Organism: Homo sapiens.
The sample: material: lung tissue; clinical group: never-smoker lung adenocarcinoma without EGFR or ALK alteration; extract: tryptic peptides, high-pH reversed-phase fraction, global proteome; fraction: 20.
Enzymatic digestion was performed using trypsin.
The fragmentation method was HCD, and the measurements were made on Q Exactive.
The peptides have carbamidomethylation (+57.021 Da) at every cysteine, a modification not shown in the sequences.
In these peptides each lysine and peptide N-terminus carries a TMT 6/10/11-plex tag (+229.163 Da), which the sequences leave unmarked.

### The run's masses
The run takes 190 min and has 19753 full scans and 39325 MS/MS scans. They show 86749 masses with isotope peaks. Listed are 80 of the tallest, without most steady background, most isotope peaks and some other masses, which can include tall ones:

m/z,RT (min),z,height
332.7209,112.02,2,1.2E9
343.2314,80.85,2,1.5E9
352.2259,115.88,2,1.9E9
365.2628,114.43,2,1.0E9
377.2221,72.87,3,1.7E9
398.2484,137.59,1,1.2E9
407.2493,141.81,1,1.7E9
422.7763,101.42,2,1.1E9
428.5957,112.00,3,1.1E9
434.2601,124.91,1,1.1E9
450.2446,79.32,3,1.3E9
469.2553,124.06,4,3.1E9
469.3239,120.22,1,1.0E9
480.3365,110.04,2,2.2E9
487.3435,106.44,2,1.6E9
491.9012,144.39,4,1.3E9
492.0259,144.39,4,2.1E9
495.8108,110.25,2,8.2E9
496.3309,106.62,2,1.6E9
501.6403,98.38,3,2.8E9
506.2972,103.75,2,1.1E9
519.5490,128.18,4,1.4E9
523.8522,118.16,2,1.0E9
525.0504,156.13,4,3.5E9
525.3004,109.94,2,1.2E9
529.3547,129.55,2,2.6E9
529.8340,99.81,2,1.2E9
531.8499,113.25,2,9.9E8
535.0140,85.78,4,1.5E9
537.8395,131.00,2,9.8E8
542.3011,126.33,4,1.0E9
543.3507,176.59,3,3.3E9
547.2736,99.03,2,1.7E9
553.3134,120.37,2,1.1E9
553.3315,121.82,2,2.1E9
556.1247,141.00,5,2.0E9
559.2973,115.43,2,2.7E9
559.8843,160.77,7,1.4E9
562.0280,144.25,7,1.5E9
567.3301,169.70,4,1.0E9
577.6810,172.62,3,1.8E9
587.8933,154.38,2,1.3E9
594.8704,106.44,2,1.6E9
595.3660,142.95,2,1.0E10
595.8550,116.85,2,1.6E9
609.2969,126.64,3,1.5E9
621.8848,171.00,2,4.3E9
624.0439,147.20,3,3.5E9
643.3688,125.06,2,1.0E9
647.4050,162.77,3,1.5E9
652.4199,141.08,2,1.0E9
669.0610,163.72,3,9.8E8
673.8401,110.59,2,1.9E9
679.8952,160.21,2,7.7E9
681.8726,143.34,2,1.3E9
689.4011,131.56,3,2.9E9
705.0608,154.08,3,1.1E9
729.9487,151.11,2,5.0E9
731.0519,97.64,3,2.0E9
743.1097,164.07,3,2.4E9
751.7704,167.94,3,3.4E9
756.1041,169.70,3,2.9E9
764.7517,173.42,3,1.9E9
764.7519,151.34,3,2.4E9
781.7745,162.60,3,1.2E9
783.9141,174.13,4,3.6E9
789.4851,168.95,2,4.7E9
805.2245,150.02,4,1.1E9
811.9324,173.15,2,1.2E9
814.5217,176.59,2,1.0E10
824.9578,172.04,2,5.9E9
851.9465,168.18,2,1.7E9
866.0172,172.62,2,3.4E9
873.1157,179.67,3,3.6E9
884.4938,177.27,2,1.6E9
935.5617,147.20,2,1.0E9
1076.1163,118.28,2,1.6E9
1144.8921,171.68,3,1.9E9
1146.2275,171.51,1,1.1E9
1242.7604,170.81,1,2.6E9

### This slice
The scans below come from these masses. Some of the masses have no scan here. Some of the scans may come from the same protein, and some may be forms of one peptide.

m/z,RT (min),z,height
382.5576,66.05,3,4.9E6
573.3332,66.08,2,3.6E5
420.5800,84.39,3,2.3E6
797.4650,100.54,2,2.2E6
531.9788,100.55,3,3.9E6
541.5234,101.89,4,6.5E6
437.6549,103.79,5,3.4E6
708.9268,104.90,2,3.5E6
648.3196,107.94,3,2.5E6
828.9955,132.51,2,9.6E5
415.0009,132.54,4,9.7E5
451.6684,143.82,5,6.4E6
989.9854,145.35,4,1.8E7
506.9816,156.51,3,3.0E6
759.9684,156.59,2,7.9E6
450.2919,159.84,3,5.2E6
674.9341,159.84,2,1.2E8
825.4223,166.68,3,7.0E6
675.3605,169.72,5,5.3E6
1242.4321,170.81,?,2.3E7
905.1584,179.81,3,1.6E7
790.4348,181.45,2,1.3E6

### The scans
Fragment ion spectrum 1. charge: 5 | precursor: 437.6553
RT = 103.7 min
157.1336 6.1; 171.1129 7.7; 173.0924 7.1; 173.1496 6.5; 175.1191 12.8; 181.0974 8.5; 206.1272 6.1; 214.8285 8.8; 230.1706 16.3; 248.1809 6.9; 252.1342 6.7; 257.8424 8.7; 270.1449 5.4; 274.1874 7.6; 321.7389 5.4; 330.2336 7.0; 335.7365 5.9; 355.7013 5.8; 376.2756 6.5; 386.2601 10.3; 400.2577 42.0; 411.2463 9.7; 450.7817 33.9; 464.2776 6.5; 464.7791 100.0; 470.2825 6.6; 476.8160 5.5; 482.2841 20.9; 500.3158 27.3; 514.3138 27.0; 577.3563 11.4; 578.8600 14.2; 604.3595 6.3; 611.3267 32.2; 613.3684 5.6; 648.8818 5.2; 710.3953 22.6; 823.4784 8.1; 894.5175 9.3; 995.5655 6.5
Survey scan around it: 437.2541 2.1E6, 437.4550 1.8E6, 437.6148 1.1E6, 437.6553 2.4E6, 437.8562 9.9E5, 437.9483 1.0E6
Proposed sequence: M[Oxidation]KEEVPTALVEAHVR as its M+1 isotope
Confidence in the match: likely
Next best: MKEEVP[Oxidation]TALVEAHVR as its M+1 isotope [long shot]
From: SWI/SNF complex subunit SMARCC2 (SMARCC2, Q8TAQ2)
Ions assigned, taking the likeliest candidate:
y_1 175.1191
y_2 274.1874
y_3 411.2463
y_3^2+ 206.1272
y_4 482.2841
y_5 611.3267
y_6 710.3953
y_6^2+ 355.7013
y_7 823.4784
y_8 894.5175
y_9 995.5655
int. PTA-H2O 252.1342
int. PTA 270.1449
intact tag 230.1706

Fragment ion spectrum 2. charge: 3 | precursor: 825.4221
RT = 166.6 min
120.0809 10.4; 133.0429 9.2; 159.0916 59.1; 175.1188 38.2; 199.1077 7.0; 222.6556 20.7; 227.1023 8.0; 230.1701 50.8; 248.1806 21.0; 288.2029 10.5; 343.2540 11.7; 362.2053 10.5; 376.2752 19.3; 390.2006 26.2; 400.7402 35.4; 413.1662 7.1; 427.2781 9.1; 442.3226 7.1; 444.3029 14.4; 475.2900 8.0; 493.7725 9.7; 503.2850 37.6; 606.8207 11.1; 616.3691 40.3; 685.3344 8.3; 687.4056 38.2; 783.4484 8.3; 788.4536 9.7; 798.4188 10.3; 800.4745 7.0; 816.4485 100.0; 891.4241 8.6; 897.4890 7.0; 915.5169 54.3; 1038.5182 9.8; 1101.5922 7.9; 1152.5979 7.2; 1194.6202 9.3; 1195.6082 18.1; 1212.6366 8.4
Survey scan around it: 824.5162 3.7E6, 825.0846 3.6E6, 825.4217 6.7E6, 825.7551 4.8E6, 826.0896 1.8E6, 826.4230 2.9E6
Proposed sequence: CLIAEVWCPEADLQDLRR as its M+1 isotope
Confidence in the match: near certain
From: V-type proton ATPase 116 kDa subunit a 2 (ATP6V0A2, Q9Y487)
Ions assigned:
y_1 175.1188
y_3 444.3029
y_3^2+ 222.6556
y_6 800.4745
y_6^2+ 400.7402
y_8^2+ 493.7725
y_10 1212.6366
y_10^2+ 606.8207
b_1 390.2006
b_2 503.2850
b_3 616.3691
b_4 687.4056
b_5 816.4485
b_6 915.5169
b_7 1101.5922
y_3-NH3 427.2781
y_6-NH3 783.4484
y_10-H2O 1194.6202
y_10-NH3 1195.6082
a_1 362.2053
a_2 475.2900
a_5 788.4536
int. PE-CO 199.1077
int. PE 227.1023
int. PEAD 413.1662
Imm-C(cam) 133.0429
Imm-W 159.0916
intact tag 230.1701

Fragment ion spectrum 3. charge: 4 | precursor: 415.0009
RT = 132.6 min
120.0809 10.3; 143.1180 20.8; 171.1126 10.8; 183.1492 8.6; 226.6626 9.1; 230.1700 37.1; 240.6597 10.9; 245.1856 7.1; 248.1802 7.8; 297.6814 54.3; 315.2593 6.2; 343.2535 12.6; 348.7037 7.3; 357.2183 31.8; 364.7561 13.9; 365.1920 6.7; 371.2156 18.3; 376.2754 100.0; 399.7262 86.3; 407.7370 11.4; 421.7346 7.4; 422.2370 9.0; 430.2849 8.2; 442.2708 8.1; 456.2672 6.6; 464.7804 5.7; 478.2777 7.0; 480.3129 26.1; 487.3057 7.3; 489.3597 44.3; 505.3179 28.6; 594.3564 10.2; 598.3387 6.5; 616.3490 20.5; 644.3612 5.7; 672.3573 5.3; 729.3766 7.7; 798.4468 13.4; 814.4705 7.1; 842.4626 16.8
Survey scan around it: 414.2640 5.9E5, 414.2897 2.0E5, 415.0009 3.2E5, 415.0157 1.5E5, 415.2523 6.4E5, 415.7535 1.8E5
Proposed sequence: IHNFGLIQEK
Confidence in the match: near certain
From: Very long-chain specific acyl-CoA dehydrogenase, mitochondrial (ACADVL, P49748)
Ions assigned:
y_1 376.2754
y_2 505.3179
b_1 343.2535
b_2 480.3129
b_2^2+ 240.6597
b_3 594.3564
b_3^2+ 297.6814
b_4^2+ 371.2156
b_5 798.4468
b_5^2+ 399.7262
b_6^2+ 456.2672
y_2-H2O 487.3057
y_3-NH3 616.3490
a_1 315.2593
int. GL-CO 143.1180
int. GL 171.1126
Imm-F 120.0809
intact tag 230.1700

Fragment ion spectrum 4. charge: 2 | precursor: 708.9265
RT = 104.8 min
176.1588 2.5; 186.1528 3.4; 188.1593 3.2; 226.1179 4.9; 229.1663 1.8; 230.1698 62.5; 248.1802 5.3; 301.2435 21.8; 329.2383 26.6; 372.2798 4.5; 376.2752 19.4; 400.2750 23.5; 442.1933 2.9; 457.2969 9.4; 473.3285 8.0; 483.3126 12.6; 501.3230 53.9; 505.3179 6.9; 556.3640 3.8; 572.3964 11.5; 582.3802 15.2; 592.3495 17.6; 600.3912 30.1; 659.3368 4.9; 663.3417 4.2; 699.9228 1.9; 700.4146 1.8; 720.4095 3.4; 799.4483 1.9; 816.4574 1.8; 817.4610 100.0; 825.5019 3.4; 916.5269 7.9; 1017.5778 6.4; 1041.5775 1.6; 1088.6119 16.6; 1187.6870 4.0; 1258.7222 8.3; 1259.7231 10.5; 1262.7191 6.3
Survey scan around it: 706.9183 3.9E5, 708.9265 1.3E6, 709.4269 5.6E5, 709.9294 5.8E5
Proposed sequence: VATVPQSEK
Confidence in the match: near certain
From: Death-inducer obliterator 1 (DIDO1, Q9BTC0)
Ions assigned:
y_1 376.2752
y_2 505.3179
y_3 592.3495
y_4 720.4095
y_5 817.4610
y_6 916.5269
y_7 1017.5778
y_8 1088.6119
b_1 329.2383
b_2 400.2750
b_3 501.3230
b_4 600.3912
b_6 825.5019
b_8 1041.5775
y_5-H2O 799.4483
b_3-H2O 483.3126
b_4-H2O 582.3802
a_1 301.2435
a_2 372.2798
a_3 473.3285
a_4 572.3964
p-H2O^2+ 699.9228
p-NH3^2+ 700.4146
int. PQ 226.1179
int. PQSE 442.1933
intact tag 230.1698

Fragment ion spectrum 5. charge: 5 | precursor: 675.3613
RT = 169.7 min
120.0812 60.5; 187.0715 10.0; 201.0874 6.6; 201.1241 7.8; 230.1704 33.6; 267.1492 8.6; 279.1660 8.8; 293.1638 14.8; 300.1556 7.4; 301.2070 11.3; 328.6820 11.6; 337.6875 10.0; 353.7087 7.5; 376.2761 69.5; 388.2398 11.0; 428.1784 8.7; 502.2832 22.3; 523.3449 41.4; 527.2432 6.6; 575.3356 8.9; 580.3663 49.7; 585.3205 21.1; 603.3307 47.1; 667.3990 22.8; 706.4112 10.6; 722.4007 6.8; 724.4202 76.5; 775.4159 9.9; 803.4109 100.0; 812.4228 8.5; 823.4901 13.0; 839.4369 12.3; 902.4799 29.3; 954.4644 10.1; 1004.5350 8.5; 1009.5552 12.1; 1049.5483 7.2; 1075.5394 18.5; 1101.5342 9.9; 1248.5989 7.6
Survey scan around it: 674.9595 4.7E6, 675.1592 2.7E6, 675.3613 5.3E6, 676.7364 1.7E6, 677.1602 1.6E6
Proposed sequence: ASNTAEVFFDGVRVPSENVLGEVGSGFK as its M+2 isotope
Confidence in the match: near certain
From: Very long-chain specific acyl-CoA dehydrogenase, mitochondrial (ACADVL, P49748)
Ions assigned:
y_1 376.2761
y_2 523.3449
y_3 580.3663
y_4 667.3990
y_5 724.4202
y_6 823.4901
y_8 1009.5552
b_1 301.2070
b_2 388.2398
b_3 502.2832
b_4 603.3307
b_6 803.4109
b_7 902.4799
b_8 1049.5483
b_13^2+ 812.4228
b_18^2+ 1075.5394
y_5-H2O 706.4112
y_5-H2O^2+ 353.7087
b_4-H2O 585.3205
a_4 575.3356
a_6 775.4159
int. GE 187.0715
int. AE 201.0874
int. AEV 300.1556
int. PSEN 428.1784
int. PSENV 527.2432
Imm-F 120.0812
intact tag 230.1704

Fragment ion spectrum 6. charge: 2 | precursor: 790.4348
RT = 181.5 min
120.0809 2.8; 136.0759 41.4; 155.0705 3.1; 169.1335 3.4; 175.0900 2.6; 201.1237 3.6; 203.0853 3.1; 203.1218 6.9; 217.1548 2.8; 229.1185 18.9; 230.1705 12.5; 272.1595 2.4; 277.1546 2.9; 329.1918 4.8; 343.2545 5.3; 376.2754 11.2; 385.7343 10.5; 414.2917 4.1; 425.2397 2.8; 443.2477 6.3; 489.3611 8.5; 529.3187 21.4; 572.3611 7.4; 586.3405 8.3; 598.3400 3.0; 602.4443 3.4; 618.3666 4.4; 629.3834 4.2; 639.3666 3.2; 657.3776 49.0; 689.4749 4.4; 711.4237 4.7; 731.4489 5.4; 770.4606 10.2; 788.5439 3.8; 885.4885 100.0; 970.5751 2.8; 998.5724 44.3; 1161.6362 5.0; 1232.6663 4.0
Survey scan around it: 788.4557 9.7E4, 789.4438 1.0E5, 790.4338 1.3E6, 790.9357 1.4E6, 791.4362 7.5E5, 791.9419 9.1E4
Proposed sequence: LADGAIDLYAMVV
Confidence in the match: near certain
From: Very long-chain specific acyl-CoA dehydrogenase, mitochondrial (ACADVL, P49748)
Ions assigned:
y_2 217.1548
b_1 343.2545
b_2 414.2917
b_3 529.3187
b_4 586.3405
b_5 657.3776
b_6 770.4606
b_7 885.4885
b_8 998.5724
b_9 1161.6362
b_10 1232.6663
b_5-H2O 639.3666
a_5 629.3834
a_8 970.5751
int. AM-CO 175.0900
int. ID-CO 201.1237
int. AM 203.0853
int. ID 229.1185
int. LY 277.1546
Imm-Y 136.0759
intact tag 230.1705

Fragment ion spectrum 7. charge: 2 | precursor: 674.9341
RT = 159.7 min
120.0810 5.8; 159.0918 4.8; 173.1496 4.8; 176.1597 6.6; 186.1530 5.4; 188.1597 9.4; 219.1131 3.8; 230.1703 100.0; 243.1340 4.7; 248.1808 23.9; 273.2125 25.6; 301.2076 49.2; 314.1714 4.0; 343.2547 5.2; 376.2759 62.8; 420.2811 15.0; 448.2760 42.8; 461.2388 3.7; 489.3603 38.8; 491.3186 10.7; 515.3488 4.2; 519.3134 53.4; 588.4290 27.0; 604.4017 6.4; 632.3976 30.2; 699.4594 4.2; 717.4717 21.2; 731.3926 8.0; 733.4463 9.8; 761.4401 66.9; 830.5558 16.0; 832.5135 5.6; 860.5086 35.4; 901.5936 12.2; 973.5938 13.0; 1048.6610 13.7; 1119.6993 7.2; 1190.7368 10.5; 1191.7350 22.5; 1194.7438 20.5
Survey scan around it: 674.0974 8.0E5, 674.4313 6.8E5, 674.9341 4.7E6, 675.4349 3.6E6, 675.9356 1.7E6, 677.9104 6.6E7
Proposed sequence: AFALEVIK
Confidence in the match: near certain
From: Inorganic pyrophosphatase 2, mitochondrial (PPA2, Q9H2U2)
Ions assigned:
y_1 376.2759
y_2 489.3603
y_3 588.4290
y_4 717.4717
y_5 830.5558
y_6 901.5936
y_7 1048.6610
b_1 301.2076
b_2 448.2760
b_3 519.3134
b_4 632.3976
b_5 761.4401
b_6 860.5086
b_7 973.5938
y_4-H2O 699.4594
a_1 273.2125
a_2 420.2811
a_3 491.3186
a_4 604.4017
a_5 733.4463
a_6 832.5135
int. FA 219.1131
int. LE 243.1340
int. ALE 314.1714
int. FALE 461.2388
Imm-F 120.0810
intact tag 230.1703

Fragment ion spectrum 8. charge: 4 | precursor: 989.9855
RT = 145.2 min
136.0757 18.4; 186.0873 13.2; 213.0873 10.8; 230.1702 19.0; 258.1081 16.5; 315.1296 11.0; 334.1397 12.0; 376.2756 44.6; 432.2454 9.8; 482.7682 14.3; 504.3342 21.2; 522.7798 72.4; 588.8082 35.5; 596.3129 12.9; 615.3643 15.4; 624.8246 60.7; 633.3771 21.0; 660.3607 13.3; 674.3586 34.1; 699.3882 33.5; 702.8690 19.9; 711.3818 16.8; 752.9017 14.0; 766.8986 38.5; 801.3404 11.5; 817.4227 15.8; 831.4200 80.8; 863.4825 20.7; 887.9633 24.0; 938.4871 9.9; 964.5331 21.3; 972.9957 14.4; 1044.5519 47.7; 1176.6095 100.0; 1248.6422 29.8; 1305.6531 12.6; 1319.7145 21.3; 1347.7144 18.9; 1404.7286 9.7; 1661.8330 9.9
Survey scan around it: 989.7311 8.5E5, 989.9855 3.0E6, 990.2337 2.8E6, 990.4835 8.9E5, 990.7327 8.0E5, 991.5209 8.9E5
Proposed sequence: HEVERAPEAAAAEREEVAYDPEDETILEEAK as its M+2 isotope
Confidence in the match: long shot
From: Death-inducer obliterator 1 (DIDO1, Q9BTC0), if the peptide is right
Ions assigned:
y_1 376.2756
b_9 1248.6422
b_9^2+ 624.8246
b_10 1319.7145
b_10^2+ 660.3607
b_15^2+ 938.4871
Imm-Y 136.0757
intact tag 230.1702

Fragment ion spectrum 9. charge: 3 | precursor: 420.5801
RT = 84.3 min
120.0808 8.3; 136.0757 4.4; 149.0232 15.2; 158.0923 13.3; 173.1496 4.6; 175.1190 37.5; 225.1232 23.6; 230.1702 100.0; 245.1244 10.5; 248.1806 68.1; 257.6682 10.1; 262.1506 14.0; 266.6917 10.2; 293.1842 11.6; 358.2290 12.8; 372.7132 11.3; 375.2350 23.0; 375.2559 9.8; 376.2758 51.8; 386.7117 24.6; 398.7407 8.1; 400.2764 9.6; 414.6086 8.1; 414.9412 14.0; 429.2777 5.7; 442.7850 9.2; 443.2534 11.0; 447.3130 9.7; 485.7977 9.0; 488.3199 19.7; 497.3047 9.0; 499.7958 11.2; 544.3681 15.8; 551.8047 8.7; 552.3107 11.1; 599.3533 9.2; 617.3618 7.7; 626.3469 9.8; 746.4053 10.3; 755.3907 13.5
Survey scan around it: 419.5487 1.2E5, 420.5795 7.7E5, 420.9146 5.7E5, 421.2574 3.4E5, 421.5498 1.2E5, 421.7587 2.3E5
Proposed sequence: QREELLSR
Confidence in the match: near certain
From: Golgi SNAP receptor complex member 2 (GOSR2, O14653)
Ions assigned:
y_1 175.1190
y_2 262.1506
y_3 375.2350
y_4 488.3199
y_5 617.3618
y_6 746.4053
b_1 358.2290
b_2^2+ 257.6682
b_4^2+ 386.7117
b_5^2+ 443.2534
b_6^2+ 499.7958
y_1-NH3 158.0923
y_2-NH3 245.1244
y_5-H2O 599.3533
b_2-NH3 497.3047
b_3-NH3 626.3469
b_4-NH3 755.3907
intact tag 230.1702

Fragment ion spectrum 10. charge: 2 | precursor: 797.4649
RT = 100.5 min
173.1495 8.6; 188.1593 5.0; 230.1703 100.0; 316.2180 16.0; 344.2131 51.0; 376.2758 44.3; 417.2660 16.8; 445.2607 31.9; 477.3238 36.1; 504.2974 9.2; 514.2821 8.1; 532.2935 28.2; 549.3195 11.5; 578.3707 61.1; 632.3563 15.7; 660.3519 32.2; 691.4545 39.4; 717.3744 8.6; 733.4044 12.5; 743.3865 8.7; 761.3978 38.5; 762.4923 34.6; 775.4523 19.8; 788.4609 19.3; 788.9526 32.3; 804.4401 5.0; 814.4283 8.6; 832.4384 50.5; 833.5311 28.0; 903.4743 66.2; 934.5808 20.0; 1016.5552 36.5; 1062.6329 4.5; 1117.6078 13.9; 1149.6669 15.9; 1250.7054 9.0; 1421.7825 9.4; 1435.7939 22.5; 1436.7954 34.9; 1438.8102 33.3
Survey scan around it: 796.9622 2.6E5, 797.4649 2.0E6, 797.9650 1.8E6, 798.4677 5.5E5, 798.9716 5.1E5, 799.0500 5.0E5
Proposed sequence: NTSQTAAITTK
Confidence in the match: near certain
From: Serine/threonine-protein phosphatase 4 regulatory subunit 3A (PPP4R3A, Q6IN85)
Ions assigned:
y_1 376.2758
y_2 477.3238
y_3 578.3707
y_4 691.4545
y_5 762.4923
y_6 833.5311
y_6^2+ 417.2660
y_7 934.5808
y_8 1062.6329
y_9 1149.6669
y_10 1250.7054
b_1 344.2131
b_2 445.2607
b_3 532.2935
b_4 660.3519
b_5 761.3978
b_6 832.4384
b_7 903.4743
b_8 1016.5552
b_9 1117.6078
b_3-H2O 514.2821
b_5-H2O 743.3865
b_6-H2O 814.4283
a_1 316.2180
a_3 504.2974
a_4 632.3563
a_5 733.4044
a_6 804.4401
p-H2O^2+ 788.4609
p-NH3^2+ 788.9526
intact tag 230.1703

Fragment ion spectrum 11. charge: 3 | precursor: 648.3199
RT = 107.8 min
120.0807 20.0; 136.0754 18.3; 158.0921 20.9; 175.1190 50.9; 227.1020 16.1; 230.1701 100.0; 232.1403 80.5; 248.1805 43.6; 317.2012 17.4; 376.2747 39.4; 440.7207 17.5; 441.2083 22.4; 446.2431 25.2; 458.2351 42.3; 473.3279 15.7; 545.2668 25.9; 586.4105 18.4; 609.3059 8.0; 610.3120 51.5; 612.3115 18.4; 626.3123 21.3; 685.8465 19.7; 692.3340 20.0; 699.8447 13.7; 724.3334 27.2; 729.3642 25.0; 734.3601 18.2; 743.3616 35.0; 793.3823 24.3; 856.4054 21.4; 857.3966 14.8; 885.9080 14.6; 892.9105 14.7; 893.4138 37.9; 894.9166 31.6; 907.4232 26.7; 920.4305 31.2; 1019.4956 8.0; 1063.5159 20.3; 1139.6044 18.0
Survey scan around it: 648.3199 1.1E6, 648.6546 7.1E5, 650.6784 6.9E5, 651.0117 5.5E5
Proposed sequence: SEYDRGVNTFSPEGR
Confidence in the match: near certain
From: Proteasome subunit alpha type-5 (PSMA5, P28066)
Ions assigned:
y_1 175.1190
y_2 232.1403
y_4 458.2351
y_5 545.2668
y_6 692.3340
y_7 793.3823
y_8 907.4232
y_10 1063.5159
y_11^2+ 610.3120
b_1 317.2012
b_2 446.2431
b_3 609.3059
b_4 724.3334
b_5^2+ 440.7207
b_9^2+ 626.3123
b_10^2+ 699.8447
b_11^2+ 743.3616
b_13^2+ 856.4054
y_1-NH3 158.0921
y_4-NH3 441.2083
b_6-NH3 920.4305
b_7-NH3 1019.4956
b_11-H2O^2+ 734.3601
int. PE 227.1020
Imm-F 120.0807
Imm-Y 136.0754
intact tag 230.1701

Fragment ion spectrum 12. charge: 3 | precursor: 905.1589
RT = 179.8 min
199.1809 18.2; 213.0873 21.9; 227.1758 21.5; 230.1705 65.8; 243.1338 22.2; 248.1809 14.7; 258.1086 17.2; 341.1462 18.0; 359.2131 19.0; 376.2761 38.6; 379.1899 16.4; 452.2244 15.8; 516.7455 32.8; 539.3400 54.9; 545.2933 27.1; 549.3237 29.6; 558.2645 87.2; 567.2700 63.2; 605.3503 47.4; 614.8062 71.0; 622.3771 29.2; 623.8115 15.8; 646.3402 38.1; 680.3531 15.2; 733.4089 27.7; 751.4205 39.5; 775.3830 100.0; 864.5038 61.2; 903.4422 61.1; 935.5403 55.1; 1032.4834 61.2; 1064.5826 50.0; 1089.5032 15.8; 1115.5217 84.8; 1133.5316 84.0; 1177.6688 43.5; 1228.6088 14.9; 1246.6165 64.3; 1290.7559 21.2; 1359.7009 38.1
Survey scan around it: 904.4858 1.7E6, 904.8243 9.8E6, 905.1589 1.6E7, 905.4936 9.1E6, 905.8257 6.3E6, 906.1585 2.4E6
Proposed sequence: EWTEQETLLLLEALEM[Oxidation]YK
Confidence in the match: very likely
From: SWI/SNF complex subunit SMARCC2 (SMARCC2, Q8TAQ2) (or a close relative)
Ions assigned:
y_1 376.2761
y_2 539.3400
b_1 359.2131
b_2 545.2933
b_3 646.3402
b_4 775.3830
b_5 903.4422
b_6 1032.4834
b_7 1133.5316
b_8 1246.6165
b_9 1359.7009
y_3-CH4SO 622.3771
y_4-CH4SO 751.4205
y_5-CH4SO 864.5038
y_6-CH4SO 935.5403
y_7-CH4SO 1064.5826
y_8-CH4SO 1177.6688
y_9-CH4SO 1290.7559
b_7-H2O 1115.5217
b_8-H2O 1228.6088
int. LL-CO 199.1809
int. LL 227.1758
int. LE 243.1338
int. EQ 258.1086
intact tag 230.1705

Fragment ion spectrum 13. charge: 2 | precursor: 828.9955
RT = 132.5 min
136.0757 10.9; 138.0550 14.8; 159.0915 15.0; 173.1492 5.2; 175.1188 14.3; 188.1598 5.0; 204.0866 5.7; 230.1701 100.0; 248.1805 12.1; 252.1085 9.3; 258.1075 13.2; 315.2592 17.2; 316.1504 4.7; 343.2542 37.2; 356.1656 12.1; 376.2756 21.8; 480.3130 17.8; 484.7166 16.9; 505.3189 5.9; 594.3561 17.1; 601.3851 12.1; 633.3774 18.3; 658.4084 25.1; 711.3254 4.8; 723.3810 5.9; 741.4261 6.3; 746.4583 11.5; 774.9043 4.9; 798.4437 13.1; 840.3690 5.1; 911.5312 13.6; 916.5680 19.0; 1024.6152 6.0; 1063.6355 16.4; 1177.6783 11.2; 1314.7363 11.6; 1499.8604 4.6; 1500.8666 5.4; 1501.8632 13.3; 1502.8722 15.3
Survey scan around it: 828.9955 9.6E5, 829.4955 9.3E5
The same neutral mass as scan 3, at another charge and at about the same time. Shared peaks include that scan's b_1, b_2, b_3, b_5, y_1 and y_2.
Proposed sequence: IHNFGLIQEK
Confidence in the match: near certain
From: Very long-chain specific acyl-CoA dehydrogenase, mitochondrial (ACADVL, P49748)
Ions assigned:
y_1 376.2756
y_2 505.3189
y_3 633.3774
y_4 746.4583
y_6 916.5680
y_7 1063.6355
y_8 1177.6783
y_9 1314.7363
b_1 343.2542
b_2 480.3130
b_3 594.3561
b_4 741.4261
b_5 798.4437
b_6 911.5312
b_7 1024.6152
a_1 315.2592
int. HN 252.1085
int. QE 258.1075
intact tag 230.1701

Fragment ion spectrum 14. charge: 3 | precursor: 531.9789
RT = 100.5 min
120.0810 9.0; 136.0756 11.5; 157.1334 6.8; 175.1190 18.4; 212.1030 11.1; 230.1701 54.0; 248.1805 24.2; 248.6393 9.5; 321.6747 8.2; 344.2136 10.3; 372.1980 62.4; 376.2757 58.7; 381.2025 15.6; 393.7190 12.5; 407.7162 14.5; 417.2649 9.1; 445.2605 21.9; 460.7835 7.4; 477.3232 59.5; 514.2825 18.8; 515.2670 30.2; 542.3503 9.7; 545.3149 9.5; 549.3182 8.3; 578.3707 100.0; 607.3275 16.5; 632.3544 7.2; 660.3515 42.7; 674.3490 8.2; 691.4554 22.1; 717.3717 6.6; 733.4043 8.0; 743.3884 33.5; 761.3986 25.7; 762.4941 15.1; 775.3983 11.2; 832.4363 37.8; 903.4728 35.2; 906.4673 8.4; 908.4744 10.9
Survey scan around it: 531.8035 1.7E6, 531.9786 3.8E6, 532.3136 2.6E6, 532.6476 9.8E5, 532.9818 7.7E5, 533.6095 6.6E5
The same neutral mass as scan 10, at another charge and at about the same time. Shared peaks include scan 10's b_6, b_7, y_1, y_2, y_3, y_4, y_5 and y_6^2+.
Proposed sequence: NTSQTAAITTK
Confidence in the match: near certain
From: Serine/threonine-protein phosphatase 4 regulatory subunit 3A (PPP4R3A, Q6IN85)
Ions assigned:
y_1 376.2757
y_2 477.3232
y_3 578.3707
y_4 691.4554
y_5 762.4941
y_6^2+ 417.2649
b_1 344.2136
b_2 445.2605
b_4 660.3515
b_5 761.3986
b_6 832.4363
b_7 903.4728
b_3-H2O 514.2825
b_3-NH3 515.2670
b_5-H2O 743.3884
a_4 632.3544
a_5 733.4043
intact tag 230.1701

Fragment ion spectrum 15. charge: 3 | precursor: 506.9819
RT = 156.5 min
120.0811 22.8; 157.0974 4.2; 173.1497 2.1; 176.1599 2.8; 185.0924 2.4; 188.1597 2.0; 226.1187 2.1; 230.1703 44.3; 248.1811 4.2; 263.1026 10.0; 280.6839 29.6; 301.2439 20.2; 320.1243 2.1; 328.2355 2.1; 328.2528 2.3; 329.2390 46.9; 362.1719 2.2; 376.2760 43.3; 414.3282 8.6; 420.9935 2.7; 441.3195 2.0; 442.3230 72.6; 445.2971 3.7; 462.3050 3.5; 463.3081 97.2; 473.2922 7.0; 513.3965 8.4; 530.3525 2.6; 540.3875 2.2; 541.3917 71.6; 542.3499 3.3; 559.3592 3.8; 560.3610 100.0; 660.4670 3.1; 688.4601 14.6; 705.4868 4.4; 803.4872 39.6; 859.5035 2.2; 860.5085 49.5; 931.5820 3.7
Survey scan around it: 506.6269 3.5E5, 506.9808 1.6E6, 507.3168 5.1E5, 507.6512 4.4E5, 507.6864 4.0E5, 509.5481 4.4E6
Proposed sequence: VIVFDGVPSK
Confidence in the match: near certain
From: ATP-binding cassette sub-family E member 1 (ABCE1, P61221)
Ions assigned:
y_1 376.2760
y_2 463.3081
y_3 560.3610
y_3^2+ 280.6839
b_1 329.2390
b_2 442.3230
b_3 541.3917
b_4 688.4601
b_5 803.4872
b_6 860.5085
y_2-H2O 445.2971
y_3-H2O 542.3499
a_1 301.2439
a_2 414.3282
a_3 513.3965
a_4 660.4670
int. GV 157.0974
int. PS 185.0924
int. FD 263.1026
int. FDG 320.1243
int. VFD 362.1719
Imm-F 120.0811
intact tag 230.1703

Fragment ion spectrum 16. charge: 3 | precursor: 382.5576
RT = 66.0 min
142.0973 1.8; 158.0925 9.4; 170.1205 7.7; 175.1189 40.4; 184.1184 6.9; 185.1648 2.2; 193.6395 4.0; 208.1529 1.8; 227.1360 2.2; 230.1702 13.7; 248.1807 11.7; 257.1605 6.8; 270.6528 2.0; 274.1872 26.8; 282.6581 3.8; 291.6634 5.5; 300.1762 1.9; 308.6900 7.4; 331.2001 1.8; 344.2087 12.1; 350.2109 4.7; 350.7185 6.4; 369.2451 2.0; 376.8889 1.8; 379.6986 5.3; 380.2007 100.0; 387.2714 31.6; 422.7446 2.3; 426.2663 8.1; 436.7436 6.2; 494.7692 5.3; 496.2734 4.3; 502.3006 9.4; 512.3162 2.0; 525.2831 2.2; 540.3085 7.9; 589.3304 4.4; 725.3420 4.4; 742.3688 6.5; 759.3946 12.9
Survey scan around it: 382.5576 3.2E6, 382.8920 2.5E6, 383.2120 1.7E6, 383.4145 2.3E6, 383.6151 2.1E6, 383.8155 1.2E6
Proposed sequence: RGNSDIVR
Confidence in the match: near certain
From: M-phase phosphoprotein 8 (MPHOSPH8, Q99549)
Ions assigned:
y_1 175.1189
y_2 274.1872
y_3 387.2714
y_4 502.3006
y_5 589.3304
b_1^2+ 193.6395
b_5 759.3946
b_5^2+ 380.2007
b_6^2+ 436.7436
y_1-NH3 158.0925
y_2-NH3 257.1605
b_2-NH3 426.2663
b_3-NH3 540.3085
b_5-NH3 742.3688
intact tag 230.1702

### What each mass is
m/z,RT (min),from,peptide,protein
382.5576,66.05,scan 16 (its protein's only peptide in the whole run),RGNSDIVR,MPHOSPH8 (rests on one peptide)
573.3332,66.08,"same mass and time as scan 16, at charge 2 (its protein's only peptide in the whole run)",RGNSDIVR,MPHOSPH8 (rests on one peptide)
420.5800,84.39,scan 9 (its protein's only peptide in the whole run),QREELLSR,GOSR2 (rests on one peptide)
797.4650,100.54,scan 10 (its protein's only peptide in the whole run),NTSQTAAITTK,PPP4R3A (rests on one peptide)
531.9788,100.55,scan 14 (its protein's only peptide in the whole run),NTSQTAAITTK,PPP4R3A (rests on one peptide)
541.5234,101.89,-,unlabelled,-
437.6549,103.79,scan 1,M[Oxidation]KEEVPTALVEAHVR as its M+1 isotope (site uncertain),SMARCC2
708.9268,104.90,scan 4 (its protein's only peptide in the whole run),VATVPQSEK,DIDO1 (rests on one peptide)
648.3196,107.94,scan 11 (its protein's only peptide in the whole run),SEYDRGVNTFSPEGR,PSMA5 (rests on one peptide)
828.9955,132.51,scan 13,IHNFGLIQEK,ACADVL
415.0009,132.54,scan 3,IHNFGLIQEK,ACADVL
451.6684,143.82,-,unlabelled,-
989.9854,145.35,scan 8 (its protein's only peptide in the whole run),HEVERAPEAAAAEREEVAYDPEDETILEEAK as its M+2 isotope (only a guess),"DIDO1, if the peptide is right (rests on one peptide)"
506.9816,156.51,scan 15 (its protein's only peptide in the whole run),VIVFDGVPSK,ABCE1 (rests on one peptide)
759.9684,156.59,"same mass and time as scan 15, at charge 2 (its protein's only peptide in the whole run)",VIVFDGVPSK,ABCE1 (rests on one peptide)
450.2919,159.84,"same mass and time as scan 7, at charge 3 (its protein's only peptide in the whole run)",AFALEVIK,PPA2 (rests on one peptide)
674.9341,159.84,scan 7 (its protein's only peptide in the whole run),AFALEVIK,PPA2 (rests on one peptide)
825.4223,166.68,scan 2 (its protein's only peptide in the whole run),CLIAEVWCPEADLQDLRR as its M+1 isotope,ATP6V0A2 (rests on one peptide)
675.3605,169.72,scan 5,ASNTAEVFFDGVRVPSENVLGEVGSGFK as its M+2 isotope,ACADVL
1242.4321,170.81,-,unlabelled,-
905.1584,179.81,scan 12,EWTEQETLLLLEALEM[Oxidation]YK,SMARCC2 (or a close relative)
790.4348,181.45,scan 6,LADGAIDLYAMVV,ACADVL

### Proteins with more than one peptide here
- Scans 1 and 12: 2 peptides of SWI/SNF complex subunit SMARCC2 (SMARCC2, Q8TAQ2). These scans cover residues 600-617 and 703-717 of its 1214 residues. 1 of the peptides could also come from a close relative.
- Scans 3, 5, 6 and 13: 3 peptides of Very long-chain specific acyl-CoA dehydrogenase, mitochondrial (ACADVL, P49748). These scans cover residues 304-331, 373-382 and 568-580 of its 655 residues.